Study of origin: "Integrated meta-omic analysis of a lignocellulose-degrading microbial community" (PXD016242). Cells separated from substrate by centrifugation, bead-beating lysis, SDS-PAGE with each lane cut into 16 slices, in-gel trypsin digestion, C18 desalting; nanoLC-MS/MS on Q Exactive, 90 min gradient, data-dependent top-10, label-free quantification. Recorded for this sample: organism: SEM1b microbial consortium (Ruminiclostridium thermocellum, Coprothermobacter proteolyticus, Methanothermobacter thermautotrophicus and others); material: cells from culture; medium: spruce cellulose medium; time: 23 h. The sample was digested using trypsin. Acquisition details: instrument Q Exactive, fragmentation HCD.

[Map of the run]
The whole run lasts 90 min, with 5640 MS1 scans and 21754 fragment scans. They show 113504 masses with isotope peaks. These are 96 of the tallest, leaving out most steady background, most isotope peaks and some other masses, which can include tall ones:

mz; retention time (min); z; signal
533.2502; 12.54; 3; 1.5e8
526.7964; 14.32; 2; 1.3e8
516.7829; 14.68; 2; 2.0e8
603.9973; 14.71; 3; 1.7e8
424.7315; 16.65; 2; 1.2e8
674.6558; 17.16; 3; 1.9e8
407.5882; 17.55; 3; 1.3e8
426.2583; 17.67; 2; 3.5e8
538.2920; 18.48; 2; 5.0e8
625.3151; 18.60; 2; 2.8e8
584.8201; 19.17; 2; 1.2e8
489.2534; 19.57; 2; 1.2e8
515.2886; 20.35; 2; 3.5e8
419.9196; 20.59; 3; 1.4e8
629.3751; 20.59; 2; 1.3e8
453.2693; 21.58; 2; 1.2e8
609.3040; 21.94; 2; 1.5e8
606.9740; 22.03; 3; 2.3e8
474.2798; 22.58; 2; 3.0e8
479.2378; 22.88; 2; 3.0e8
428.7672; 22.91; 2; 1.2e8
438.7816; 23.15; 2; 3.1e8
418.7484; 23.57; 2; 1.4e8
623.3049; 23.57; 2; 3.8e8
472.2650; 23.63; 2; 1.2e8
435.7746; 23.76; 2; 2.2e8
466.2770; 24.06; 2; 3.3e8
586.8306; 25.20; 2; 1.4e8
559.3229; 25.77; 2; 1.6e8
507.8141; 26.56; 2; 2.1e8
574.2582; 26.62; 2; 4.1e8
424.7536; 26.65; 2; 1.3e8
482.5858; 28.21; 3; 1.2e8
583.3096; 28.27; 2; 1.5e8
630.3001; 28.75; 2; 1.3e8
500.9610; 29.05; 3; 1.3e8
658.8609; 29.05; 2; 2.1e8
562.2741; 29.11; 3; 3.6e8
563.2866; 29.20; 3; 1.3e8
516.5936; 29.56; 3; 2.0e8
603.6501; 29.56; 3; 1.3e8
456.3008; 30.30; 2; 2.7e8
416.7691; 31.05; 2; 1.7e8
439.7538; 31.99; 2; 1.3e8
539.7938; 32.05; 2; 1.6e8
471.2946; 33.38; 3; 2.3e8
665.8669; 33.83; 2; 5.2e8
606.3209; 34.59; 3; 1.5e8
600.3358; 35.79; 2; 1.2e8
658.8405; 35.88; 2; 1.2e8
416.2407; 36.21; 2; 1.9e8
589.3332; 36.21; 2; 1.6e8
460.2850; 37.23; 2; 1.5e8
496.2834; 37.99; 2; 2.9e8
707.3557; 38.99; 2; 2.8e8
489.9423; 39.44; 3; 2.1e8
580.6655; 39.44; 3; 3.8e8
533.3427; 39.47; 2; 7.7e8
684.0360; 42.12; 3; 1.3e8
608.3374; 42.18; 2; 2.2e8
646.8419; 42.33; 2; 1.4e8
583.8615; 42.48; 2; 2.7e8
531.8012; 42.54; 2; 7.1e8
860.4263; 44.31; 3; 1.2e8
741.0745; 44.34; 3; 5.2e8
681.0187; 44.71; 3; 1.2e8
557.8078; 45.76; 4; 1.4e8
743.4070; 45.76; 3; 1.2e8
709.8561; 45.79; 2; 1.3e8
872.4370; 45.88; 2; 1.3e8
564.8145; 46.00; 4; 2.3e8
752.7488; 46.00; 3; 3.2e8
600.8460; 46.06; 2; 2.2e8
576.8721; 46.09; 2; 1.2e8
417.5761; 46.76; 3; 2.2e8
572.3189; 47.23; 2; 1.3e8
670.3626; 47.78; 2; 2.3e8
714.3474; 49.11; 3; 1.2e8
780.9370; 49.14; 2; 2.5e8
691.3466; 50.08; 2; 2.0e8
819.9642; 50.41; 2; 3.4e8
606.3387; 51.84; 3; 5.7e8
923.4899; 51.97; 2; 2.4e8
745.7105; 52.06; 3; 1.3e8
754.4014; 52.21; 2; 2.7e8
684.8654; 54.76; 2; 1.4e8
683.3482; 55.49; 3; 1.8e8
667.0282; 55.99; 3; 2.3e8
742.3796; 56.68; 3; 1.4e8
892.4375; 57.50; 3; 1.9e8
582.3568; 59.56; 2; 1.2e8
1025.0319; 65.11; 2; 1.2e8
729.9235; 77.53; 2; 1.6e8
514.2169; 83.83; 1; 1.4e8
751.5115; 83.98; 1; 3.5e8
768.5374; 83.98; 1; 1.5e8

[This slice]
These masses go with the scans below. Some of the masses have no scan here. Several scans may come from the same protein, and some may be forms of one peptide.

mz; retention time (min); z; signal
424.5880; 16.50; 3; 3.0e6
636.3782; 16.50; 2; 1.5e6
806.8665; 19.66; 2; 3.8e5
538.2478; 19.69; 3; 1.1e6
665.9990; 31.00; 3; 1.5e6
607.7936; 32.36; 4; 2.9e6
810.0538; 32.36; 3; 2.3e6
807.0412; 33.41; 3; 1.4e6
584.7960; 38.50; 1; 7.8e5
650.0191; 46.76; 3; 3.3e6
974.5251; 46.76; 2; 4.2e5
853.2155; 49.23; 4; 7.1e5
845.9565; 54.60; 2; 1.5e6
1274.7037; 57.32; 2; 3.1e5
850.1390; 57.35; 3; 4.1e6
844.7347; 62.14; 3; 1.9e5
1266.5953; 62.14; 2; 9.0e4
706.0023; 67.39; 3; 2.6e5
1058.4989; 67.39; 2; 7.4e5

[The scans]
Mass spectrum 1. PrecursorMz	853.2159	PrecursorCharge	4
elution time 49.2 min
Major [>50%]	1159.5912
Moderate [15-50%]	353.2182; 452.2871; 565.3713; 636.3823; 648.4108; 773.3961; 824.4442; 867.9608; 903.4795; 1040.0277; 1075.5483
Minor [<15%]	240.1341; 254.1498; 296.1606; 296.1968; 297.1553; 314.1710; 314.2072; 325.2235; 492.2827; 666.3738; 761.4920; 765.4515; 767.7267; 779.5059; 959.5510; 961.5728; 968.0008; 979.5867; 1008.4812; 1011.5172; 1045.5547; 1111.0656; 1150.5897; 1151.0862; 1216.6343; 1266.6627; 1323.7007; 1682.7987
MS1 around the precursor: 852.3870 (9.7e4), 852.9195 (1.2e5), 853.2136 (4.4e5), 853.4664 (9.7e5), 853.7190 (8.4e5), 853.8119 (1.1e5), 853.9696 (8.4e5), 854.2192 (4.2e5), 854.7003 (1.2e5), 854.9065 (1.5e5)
Proposed peptides:
1. EALPVGVVLTIPAAGSEASPNSVITREDGLYKR, 0.90
From: Iron-containing alcohol dehydrogenase (Cthe_0101, A3DBL3, Acetivibrio thermocellus)
Fragment assignments:
- 636.3823: y5
- 824.4442: y14²⁺
- 867.9608: y15²⁺ +S
- 903.4795: y16²⁺ +A
- 968.0008: y17²⁺ +E
- 1011.5172: y18²⁺ +S
- 1040.0277: y19²⁺ +G
- 1075.5483: y20²⁺ +A
- 1111.0656: y21²⁺ +A
- 1159.5912: y22²⁺ +P
- 773.3961: y22³⁺
- 1266.6627: y24²⁺ +TI
- 314.1710: b3 +EAL
- 765.4515: b8
- 979.5867: b10 +LT
- 1150.5897: y22-H2O²⁺
- 1151.0862: y22-NH3²⁺
- 296.1606: b3-H2O
- 492.2827: b5-H2O
- 961.5728: b10-H2O
- 240.1341: int PAA
- 254.1498: int PVG
- 296.1968: int VLT-H2O
- 297.1553: int PAAG
- 314.2072: int VLT
- 353.2182: int PVGV
- 452.2871: int PVGVV
- 565.3713: int PVGVVL

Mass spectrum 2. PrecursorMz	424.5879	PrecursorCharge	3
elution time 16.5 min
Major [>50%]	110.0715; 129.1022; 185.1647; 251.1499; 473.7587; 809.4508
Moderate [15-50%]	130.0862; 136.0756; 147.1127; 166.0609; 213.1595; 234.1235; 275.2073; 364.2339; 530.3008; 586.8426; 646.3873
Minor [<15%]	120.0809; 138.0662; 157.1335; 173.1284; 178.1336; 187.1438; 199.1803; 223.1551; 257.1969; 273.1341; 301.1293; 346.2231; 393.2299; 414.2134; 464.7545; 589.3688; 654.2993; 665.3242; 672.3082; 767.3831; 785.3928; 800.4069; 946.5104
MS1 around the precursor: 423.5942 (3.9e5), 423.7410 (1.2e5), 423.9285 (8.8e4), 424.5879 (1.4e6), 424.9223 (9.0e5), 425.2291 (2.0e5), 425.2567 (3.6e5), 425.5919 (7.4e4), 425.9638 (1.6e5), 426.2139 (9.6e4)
Proposed peptides:
1. VLLHYGGGSIKK, 0.99
From: Iron-containing alcohol dehydrogenase (Cthe_0101, A3DBL3, Acetivibrio thermocellus)
Fragment assignments:
- 147.1127: y1 +K
- 275.2073: y2 +K
- 589.3688: y6
- 646.3873: y7 +G
- 809.4508: y8 +Y
- 946.5104: y9 +H
- 473.7587: y9²⁺
- 530.3008: y10²⁺ +L
- 586.8426: y11²⁺ +L
- 213.1595: b2 +VL
- 129.1022: y1-H2O
- 130.0862: y1-NH3
- 257.1969: y2-H2O
- 464.7545: y9-H2O²⁺
- 185.1647: a2
- 223.1551: int LH-CO
- 251.1499: int LH
- 273.1341: int HY-CO
- 301.1293: int HY
- 364.2339: int LLH
- 414.2134: int LHY
- 110.0715: immonium H
- 136.0756: immonium Y

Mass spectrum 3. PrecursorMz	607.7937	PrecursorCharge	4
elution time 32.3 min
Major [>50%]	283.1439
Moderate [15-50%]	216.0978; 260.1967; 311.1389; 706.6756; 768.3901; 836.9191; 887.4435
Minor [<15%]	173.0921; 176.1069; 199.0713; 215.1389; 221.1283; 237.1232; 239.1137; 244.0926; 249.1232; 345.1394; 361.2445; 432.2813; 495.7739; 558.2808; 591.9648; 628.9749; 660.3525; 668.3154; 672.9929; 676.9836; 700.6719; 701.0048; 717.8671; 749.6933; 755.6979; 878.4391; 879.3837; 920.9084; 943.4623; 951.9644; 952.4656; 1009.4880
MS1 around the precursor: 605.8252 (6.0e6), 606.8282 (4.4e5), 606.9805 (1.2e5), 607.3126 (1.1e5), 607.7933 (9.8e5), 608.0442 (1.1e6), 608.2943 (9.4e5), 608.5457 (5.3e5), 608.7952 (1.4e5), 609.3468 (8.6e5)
Proposed peptides:
1. YFTNETHTDLTDRLC(cam)EATLK, 0.99
From: Iron-containing alcohol dehydrogenase (Cthe_0101, A3DBL3, Acetivibrio thermocellus)
Fragment assignments:
- 260.1967: y2 +LK
- 361.2445: y3 +T
- 432.2813: y4 +A
- 495.7739: y8²⁺
- 660.3525: y11²⁺ +LTD
- 717.8671: y12²⁺ +D
- 768.3901: y13²⁺ +T
- 836.9191: y14²⁺ +H
- 558.2808: y14³⁺
- 887.4435: y15²⁺ +T
- 591.9648: y15³⁺
- 951.9644: y16²⁺ +E
- 672.9929: y17³⁺ +N
- 706.6756: y18³⁺ +T
- 755.6979: y19³⁺ +F
- 311.1389: b2 +YF
- 878.4391: y15-H2O²⁺
- 283.1439: a2
- 173.0921: int AT
- 215.1389: int LT
- 216.0978: int TN
- 221.1283: int FT-CO
- 239.1137: int TH
- 244.0926: int NE
- 249.1232: int FT
- 345.1394: int TNE
- 952.4656: y16²⁺ M+1

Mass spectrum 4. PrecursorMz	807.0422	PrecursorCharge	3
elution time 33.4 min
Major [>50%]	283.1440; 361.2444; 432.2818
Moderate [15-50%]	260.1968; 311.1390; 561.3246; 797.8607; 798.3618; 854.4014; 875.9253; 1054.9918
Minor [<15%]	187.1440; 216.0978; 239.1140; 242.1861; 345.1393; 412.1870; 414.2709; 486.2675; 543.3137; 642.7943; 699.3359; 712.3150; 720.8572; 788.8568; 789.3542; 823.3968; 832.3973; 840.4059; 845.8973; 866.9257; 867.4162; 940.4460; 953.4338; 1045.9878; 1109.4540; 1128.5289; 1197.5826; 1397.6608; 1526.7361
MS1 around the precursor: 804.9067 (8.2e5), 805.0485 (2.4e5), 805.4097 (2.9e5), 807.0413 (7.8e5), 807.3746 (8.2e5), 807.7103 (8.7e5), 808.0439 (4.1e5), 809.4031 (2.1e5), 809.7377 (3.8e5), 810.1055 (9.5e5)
Relative to scan 3, this peptide measures about 9.04 Da lighter. Recurring here: scan 3's b2, y2, y3 and y4. Shifted by that mass, divided by the ion's charge: that scan's y14²⁺ to 832.3973.
Proposed peptides:
1. YFTNETHTDLTDRLC(triox)EATLK, 0.90
From: Iron-containing alcohol dehydrogenase (Cthe_0101, A3DBL3, Acetivibrio thermocellus)
Fragment assignments:
- 260.1968: y2 +LK
- 361.2444: y3 +T
- 432.2818: y4 +A
- 561.3246: y5 +E
- 712.3150: y6 +C(triox)
- 1197.5826: y10
- 1526.7361: y13 +TDL
- 832.3973: y14²⁺ +H
- 1054.9918: y18²⁺
- 1128.5289: y19²⁺ +F
- 311.1390: b2 +YF
- 412.1870: b3 +T
- 1109.4540: b9
- 797.8607: b13²⁺
- 854.4014: b14²⁺ +L
- 242.1861: y2-H2O
- 414.2709: y4-H2O
- 543.3137: y5-H2O
- 823.3968: y14-H2O²⁺
- 1045.9878: y18-H2O²⁺
- 788.8568: b13-H2O²⁺
- 789.3542: b13-NH3²⁺
- 283.1440: a2
- 216.0978: int TN
- 239.1140: int TH
- 345.1393: int TNE
- 486.2675: int LTDR
- 798.3618: b13²⁺ M+1

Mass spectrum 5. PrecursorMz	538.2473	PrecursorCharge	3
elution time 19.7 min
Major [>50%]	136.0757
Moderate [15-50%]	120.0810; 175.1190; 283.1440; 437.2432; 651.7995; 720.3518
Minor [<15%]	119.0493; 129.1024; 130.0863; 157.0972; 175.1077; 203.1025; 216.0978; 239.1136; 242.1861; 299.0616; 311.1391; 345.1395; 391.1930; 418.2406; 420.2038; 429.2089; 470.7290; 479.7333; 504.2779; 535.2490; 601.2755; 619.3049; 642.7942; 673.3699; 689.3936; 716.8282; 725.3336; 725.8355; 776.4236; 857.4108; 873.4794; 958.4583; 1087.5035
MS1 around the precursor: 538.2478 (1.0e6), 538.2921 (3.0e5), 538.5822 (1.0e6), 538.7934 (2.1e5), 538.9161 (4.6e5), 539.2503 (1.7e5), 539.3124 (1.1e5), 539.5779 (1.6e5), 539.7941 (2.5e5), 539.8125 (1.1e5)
Relative to scan 3, the neutral mass is about 815.43 Da lighter. Shared peaks include scan 3's b2. Shifted by that mass, divided by the ion's charge: that scan's y14²⁺ to 429.2089 (y7²⁺ here), y15²⁺ to 479.7333 (y8²⁺ here).
Proposed peptides:
1. YFTNETHTDLTDR, 0.99
From: Iron-containing alcohol dehydrogenase (Cthe_0101, A3DBL3, Acetivibrio thermocellus)
Fragment assignments:
- 175.1190: y1 +R
- 391.1930: y3 +TD
- 504.2779: y4 +L
- 619.3049: y5 +D
- 720.3518: y6 +T
- 857.4108: y7 +H
- 429.2089: y7²⁺
- 958.4583: y8 +T
- 479.7333: y8²⁺
- 1087.5035: y9 +E
- 601.2755: y10²⁺ +N
- 651.7995: y11²⁺ +T
- 725.3336: y12²⁺ +F
- 311.1391: b2 +YF
- 420.2038: y7-H2O²⁺
- 470.7290: y8-H2O²⁺
- 535.2490: y9-H2O²⁺
- 642.7942: y11-H2O²⁺
- 283.1440: a2
- 216.0978: int TN
- 239.1136: int TH
- 345.1395: int TNE
- 120.0810: immonium F
- 136.0757: immonium Y
- 725.8355: y12²⁺ M+1
Probable second peptide in the scan: TTPSSALGSVR (2+, m/z 538.29): b2 203.1025, y4 418.2406, y7 689.3936, y8 776.4236, y9 873.4794

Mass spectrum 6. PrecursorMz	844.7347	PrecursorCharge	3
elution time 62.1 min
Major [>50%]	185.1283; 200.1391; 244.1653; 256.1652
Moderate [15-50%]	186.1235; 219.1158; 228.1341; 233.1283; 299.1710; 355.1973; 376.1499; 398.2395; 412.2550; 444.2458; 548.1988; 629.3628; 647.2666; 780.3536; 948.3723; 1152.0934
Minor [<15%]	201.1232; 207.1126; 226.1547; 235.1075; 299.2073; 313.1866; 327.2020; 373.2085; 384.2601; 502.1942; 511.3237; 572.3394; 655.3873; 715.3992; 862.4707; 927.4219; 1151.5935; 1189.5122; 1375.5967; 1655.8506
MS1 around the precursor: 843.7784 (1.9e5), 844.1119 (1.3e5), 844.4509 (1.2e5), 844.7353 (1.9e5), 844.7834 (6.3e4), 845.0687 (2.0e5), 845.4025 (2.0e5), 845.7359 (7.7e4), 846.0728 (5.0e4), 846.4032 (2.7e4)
Proposed peptides:
1. AIAVGVPYDGDVWDFFC(triox)GKAEPK, 0.90
From: Iron-containing alcohol dehydrogenase (Cthe_0101, A3DBL3, Acetivibrio thermocellus)
Fragment assignments:
- 244.1653: y2 +PK
- 373.2085: y3 +E
- 444.2458: y4 +A
- 572.3394: y5 +K
- 629.3628: y6 +G
- 780.3536: y7 +C(triox)
- 927.4219: y8 +F
- 1189.5122: y10 +DF
- 1375.5967: y11 +W
- 185.1283: b2 +AI
- 256.1652: b3 +A
- 412.2550: b5 +VG
- 511.3237: b6 +V
- 226.1547: y2-H2O
- 355.1973: y3-H2O
- 384.2601: a5
- 186.1235: int GK
- 200.1391: int KA
- 228.1341: int AVG
- 327.2020: int AVGV
- 376.1499: int PYD
- 548.1988: int PYDGD
- 647.2666: int PYDGDV

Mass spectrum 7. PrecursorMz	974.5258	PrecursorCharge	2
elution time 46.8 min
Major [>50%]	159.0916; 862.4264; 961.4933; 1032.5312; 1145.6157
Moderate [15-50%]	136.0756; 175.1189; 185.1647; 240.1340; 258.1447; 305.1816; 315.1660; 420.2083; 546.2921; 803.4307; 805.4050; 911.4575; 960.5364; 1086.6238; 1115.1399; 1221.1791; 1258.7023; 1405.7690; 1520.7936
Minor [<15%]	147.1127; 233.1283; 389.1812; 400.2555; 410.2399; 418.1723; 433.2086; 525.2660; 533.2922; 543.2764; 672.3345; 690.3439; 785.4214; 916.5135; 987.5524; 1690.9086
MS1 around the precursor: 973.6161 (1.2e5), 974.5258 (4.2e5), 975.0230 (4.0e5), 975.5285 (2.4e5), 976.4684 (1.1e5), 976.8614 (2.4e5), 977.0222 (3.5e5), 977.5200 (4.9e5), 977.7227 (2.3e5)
Proposed peptides:
1. EKGIDFILAVGGGSAIDSAK, 0.99
From: Iron-containing alcohol dehydrogenase (Cthe_0101, A3DBL3, Acetivibrio thermocellus)
Fragment assignments:
- 147.1127: y1 +K
- 305.1816: y3 +SA
- 420.2083: y4 +D
- 533.2922: y5 +I
- 805.4050: y9
- 862.4264: y10 +G
- 961.4933: y11 +V
- 1032.5312: y12 +A
- 1145.6157: y13 +L
- 1258.7023: y14 +I
- 1405.7690: y15 +F
- 1520.7936: y16 +D
- 1690.9086: y18 +GI
- 258.1447: b2 +EK
- 315.1660: b3 +G
- 543.2764: b5 +ID
- 690.3439: b6 +F
- 803.4307: b7 +I
- 916.5135: b8 +L
- 987.5524: b9 +A
- 1086.6238: b10 +V
- 240.1340: b2-H2O
- 410.2399: b4-H2O
- 525.2660: b5-H2O
- 672.3345: b6-H2O
- 785.4214: b7-H2O
- 433.2086: int GIDF

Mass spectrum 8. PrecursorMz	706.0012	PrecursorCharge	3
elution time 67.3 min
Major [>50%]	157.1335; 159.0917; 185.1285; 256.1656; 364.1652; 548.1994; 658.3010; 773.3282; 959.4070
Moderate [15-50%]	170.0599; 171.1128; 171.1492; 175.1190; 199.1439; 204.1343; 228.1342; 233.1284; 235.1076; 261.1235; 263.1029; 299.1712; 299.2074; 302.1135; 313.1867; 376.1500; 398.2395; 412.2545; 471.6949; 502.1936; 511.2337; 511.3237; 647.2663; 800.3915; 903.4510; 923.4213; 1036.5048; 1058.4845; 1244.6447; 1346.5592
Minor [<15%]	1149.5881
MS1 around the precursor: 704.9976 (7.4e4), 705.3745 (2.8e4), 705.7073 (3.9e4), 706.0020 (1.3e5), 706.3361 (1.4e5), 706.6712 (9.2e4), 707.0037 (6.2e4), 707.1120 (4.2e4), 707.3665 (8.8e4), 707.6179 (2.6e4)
Relative to scan 6, this peptide measures about 416.20 Da lighter. The peaks in common include that scan's b2, b3, b5 and b6. Shifted by that mass: that scan's y8 to 511.2337 (y4 here), y10 to 773.3282 (y6 here), y11 to 959.4070 (y7 here).
Proposed peptides:
1. AIAVGVPYDGDVWDFFC(cam)GK, 0.99
From: Iron-containing alcohol dehydrogenase (Cthe_0101, A3DBL3, Acetivibrio thermocellus)
Fragment assignments:
- 204.1343: y2 +GK
- 364.1652: y3 +C(cam)
- 511.2337: y4 +F
- 658.3010: y5 +F
- 773.3282: y6 +D
- 959.4070: y7 +W
- 1058.4845: y8 +V
- 185.1285: b2 +AI
- 256.1656: b3 +A
- 412.2545: b5 +VG
- 511.3237: b6 +V
- 471.6949: y7-NH3²⁺
- 157.1335: a2
- 171.1128: int AV
- 228.1342: int AVG
- 233.1284: int PY-CO
- 235.1076: int DF-CO
- 261.1235: int PY
- 263.1029: int DF
- 302.1135: int WD
- 376.1500: int PYD
- 548.1994: int PYDGD
- 647.2663: int PYDGDV
- 159.0917: immonium W

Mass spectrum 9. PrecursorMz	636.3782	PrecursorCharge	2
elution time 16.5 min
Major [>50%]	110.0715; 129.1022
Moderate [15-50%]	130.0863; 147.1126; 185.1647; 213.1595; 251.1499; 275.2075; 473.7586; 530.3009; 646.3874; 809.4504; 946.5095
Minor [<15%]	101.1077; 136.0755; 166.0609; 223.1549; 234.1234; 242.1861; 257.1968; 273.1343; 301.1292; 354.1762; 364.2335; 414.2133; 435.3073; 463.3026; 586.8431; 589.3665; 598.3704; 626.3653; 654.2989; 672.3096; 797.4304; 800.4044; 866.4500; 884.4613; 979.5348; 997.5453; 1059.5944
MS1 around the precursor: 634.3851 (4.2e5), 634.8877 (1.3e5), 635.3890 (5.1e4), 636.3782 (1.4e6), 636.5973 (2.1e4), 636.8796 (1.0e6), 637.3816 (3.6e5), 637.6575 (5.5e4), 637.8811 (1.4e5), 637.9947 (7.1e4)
Same neutral mass as scan 2, in a different charge state and at about the same time. Shared peaks include that scan's y2, y6, y7, y8, y9, y9²⁺, y10²⁺ and y11²⁺.
Proposed peptides:
1. VLLHYGGGSIKK, 0.99
From: Iron-containing alcohol dehydrogenase (Cthe_0101, A3DBL3, Acetivibrio thermocellus)
Fragment assignments:
- 147.1126: y1 +K
- 275.2075: y2 +K
- 589.3665: y6
- 646.3874: y7 +G
- 809.4504: y8 +Y
- 946.5095: y9 +H
- 473.7586: y9²⁺
- 1059.5944: y10 +L
- 530.3009: y10²⁺
- 586.8431: y11²⁺ +L
- 213.1595: b2 +VL
- 463.3026: b4 +LH
- 626.3653: b5 +Y
- 797.4304: b8 +GGG
- 884.4613: b9 +S
- 997.5453: b10 +I
- 129.1022: y1-H2O
- 130.0863: y1-NH3
- 257.1968: y2-H2O
- 866.4500: b9-H2O
- 979.5348: b10-H2O
- 185.1647: a2
- 435.3073: a4
- 598.3704: a5
- 223.1549: int LH-CO
- 242.1861: int IK
- 251.1499: int LH
- 273.1343: int HY-CO
- 301.1292: int HY
- 364.2335: int LLH
- 414.2133: int LHY
- 101.1077: immonium K
- 110.0715: immonium H
- 136.0755: immonium Y

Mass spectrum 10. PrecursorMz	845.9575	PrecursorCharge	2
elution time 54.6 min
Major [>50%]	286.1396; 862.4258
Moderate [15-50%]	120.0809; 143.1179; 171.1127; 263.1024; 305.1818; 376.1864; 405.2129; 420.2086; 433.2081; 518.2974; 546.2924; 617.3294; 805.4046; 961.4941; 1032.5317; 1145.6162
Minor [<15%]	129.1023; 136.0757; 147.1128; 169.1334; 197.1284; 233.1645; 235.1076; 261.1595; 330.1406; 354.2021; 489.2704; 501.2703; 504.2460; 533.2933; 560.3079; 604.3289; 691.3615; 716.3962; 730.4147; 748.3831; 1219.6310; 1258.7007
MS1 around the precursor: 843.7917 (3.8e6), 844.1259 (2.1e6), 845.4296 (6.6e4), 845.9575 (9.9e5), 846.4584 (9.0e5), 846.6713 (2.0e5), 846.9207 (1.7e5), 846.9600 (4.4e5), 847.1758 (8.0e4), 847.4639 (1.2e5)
Compared with scan 7, the neutral mass is about 257.14 Da lighter. Shared peaks include that scan's y4, y5, y9, y10, y11, y12, y13 and y14. Shifted by that mass: scan 7's b5 to 286.1396 (b3 here), b6 to 433.2081 (b4 here), b7 to 546.2924 (b5 here), b9 to 730.4147 (b7 here).
Proposed peptides:
1. GIDFILAVGGGSAIDSAK, 0.99
From: Iron-containing alcohol dehydrogenase (Cthe_0101, A3DBL3, Acetivibrio thermocellus)
Fragment assignments:
- 147.1128: y1 +K
- 305.1818: y3 +SA
- 420.2086: y4 +D
- 533.2933: y5 +I
- 604.3289: y6 +A
- 691.3615: y7 +S
- 748.3831: y8 +G
- 805.4046: y9 +G
- 862.4258: y10 +G
- 961.4941: y11 +V
- 1032.5317: y12 +A
- 1145.6162: y13 +L
- 1258.7007: y14 +I
- 171.1127: b2 +GI
- 286.1396: b3 +D
- 433.2081: b4 +F
- 546.2924: b5 +I
- 730.4147: b7 +LA
- 129.1023: y1-H2O
- 143.1179: a2
- 405.2129: a4
- 518.2974: a5
- 233.1645: int FI-CO
- 235.1076: int DF-CO
- 261.1595: int FI
- 263.1024: int DF
- 376.1864: int IDF
- 489.2704: int IDFI
- 120.0809: immonium F

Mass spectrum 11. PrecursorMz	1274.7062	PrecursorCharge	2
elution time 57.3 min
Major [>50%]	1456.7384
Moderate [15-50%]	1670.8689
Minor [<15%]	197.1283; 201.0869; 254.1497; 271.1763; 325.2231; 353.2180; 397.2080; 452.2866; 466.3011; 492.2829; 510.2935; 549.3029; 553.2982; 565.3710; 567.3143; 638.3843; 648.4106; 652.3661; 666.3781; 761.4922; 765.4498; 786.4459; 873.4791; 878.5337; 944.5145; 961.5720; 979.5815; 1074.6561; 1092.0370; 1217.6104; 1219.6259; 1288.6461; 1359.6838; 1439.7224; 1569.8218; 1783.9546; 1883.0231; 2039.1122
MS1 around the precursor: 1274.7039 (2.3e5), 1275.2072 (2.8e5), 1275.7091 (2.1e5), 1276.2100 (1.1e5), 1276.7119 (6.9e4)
Proposed peptides:
1. EALPVGVVLTIPAAGSEASPNSVITR, 0.99
From: Iron-containing alcohol dehydrogenase (Cthe_0101, A3DBL3, Acetivibrio thermocellus)
Fragment assignments:
- 786.4459: y7
- 873.4791: y8 +S
- 944.5145: y9 +A
- 1217.6104: y12 +GSE
- 1288.6461: y13 +A
- 1359.6838: y14 +A
- 1456.7384: y15 +P
- 1569.8218: y16 +I
- 1670.8689: y17 +T
- 1783.9546: y18 +L
- 1883.0231: y19 +V
- 2039.1122: y21 +GV
- 201.0869: b2 +EA
- 510.2935: b5 +LPV
- 567.3143: b6 +G
- 666.3781: b7 +V
- 765.4498: b8 +V
- 878.5337: b9 +L
- 979.5815: b10 +T
- 1439.7224: y15-NH3
- 492.2829: b5-H2O
- 549.3029: b6-H2O
- 961.5720: b10-H2O
- 1074.6561: b11-H2O
- 638.3843: a7
- 197.1283: int PV
- 254.1497: int PVG
- 353.2180: int PVGV
- 452.2866: int PVGVV
- 565.3710: int PVGVVL

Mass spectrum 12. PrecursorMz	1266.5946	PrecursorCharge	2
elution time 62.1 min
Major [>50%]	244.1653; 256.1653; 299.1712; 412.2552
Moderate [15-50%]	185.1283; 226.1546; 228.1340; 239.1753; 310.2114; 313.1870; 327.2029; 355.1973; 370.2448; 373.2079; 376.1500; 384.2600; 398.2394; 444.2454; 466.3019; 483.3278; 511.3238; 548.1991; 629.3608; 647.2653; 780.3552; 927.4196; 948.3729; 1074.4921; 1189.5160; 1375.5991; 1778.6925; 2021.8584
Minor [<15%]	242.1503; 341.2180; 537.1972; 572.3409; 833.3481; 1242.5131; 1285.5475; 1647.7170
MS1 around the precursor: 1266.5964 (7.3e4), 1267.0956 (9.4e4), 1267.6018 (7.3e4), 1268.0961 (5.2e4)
Same neutral mass as scan 6, in a different charge state and at about the same time. Shared peaks include scan 6's y3, y4, y5, y6, y7, y8, y10 and y11.
Proposed peptides:
1. AIAVGVPYDGDVWDFFC(triox)GKAEPK, 0.90
From: Iron-containing alcohol dehydrogenase (Cthe_0101, A3DBL3, Acetivibrio thermocellus)
Fragment assignments:
- 244.1653: y2 +PK
- 373.2079: y3 +E
- 444.2454: y4 +A
- 572.3409: y5 +K
- 629.3608: y6 +G
- 780.3552: y7 +C(triox)
- 927.4196: y8 +F
- 1074.4921: y9 +F
- 1189.5160: y10 +D
- 1375.5991: y11 +W
- 2021.8584: y17
- 185.1283: b2 +AI
- 256.1653: b3 +A
- 412.2552: b5 +VG
- 511.3238: b6 +V
- 226.1546: y2-H2O
- 355.1973: y3-H2O
- 384.2600: a5
- 483.3278: a6
- 228.1340: int AVG
- 327.2029: int AVGV
- 341.2180: int IAVG
- 376.1500: int PYD
- 548.1991: int PYDGD
- 647.2653: int PYDGDV

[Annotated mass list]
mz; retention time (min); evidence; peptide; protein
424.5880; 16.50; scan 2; VLLHYGGGSIKK; Iron-containing alcohol dehydrogenase (A3DBL3)
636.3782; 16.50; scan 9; VLLHYGGGSIKK; Iron-containing alcohol dehydrogenase (A3DBL3)
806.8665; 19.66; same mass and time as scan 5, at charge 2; YFTNETHTDLTDR; Iron-containing alcohol dehydrogenase (A3DBL3)
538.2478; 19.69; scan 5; YFTNETHTDLTDR; Iron-containing alcohol dehydrogenase (A3DBL3)
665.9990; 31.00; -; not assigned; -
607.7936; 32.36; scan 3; YFTNETHTDLTDRLC(cam)EATLK; Iron-containing alcohol dehydrogenase (A3DBL3)
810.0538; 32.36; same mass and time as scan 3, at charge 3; YFTNETHTDLTDRLC(cam)EATLK; Iron-containing alcohol dehydrogenase (A3DBL3)
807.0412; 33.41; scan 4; YFTNETHTDLTDRLC(triox)EATLK; Iron-containing alcohol dehydrogenase (A3DBL3)
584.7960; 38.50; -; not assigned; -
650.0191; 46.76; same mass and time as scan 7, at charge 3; EKGIDFILAVGGGSAIDSAK; Iron-containing alcohol dehydrogenase (A3DBL3)
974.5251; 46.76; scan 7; EKGIDFILAVGGGSAIDSAK; Iron-containing alcohol dehydrogenase (A3DBL3)
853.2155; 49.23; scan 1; EALPVGVVLTIPAAGSEASPNSVITREDGLYKR; Iron-containing alcohol dehydrogenase (A3DBL3)
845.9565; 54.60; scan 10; GIDFILAVGGGSAIDSAK; Iron-containing alcohol dehydrogenase (A3DBL3)
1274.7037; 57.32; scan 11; EALPVGVVLTIPAAGSEASPNSVITR; Iron-containing alcohol dehydrogenase (A3DBL3)
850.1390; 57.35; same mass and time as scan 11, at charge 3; EALPVGVVLTIPAAGSEASPNSVITR; Iron-containing alcohol dehydrogenase (A3DBL3)
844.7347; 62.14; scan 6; AIAVGVPYDGDVWDFFC(triox)GKAEPK; Iron-containing alcohol dehydrogenase (A3DBL3)
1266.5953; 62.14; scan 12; AIAVGVPYDGDVWDFFC(triox)GKAEPK; Iron-containing alcohol dehydrogenase (A3DBL3)
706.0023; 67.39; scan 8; AIAVGVPYDGDVWDFFC(cam)GK; Iron-containing alcohol dehydrogenase (A3DBL3)
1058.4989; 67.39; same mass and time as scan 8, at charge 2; AIAVGVPYDGDVWDFFC(cam)GK; Iron-containing alcohol dehydrogenase (A3DBL3)

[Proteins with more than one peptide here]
- Scans 1, 2, 3, 4, 5, 6, 7, 8, 9, 10, 11 and 12: 9 peptides of Iron-containing alcohol dehydrogenase (Cthe_0101, A3DBL3, Acetivibrio thermocellus). These scans cover residues 33-44, 86-161 and 203-222 of its 389 residues.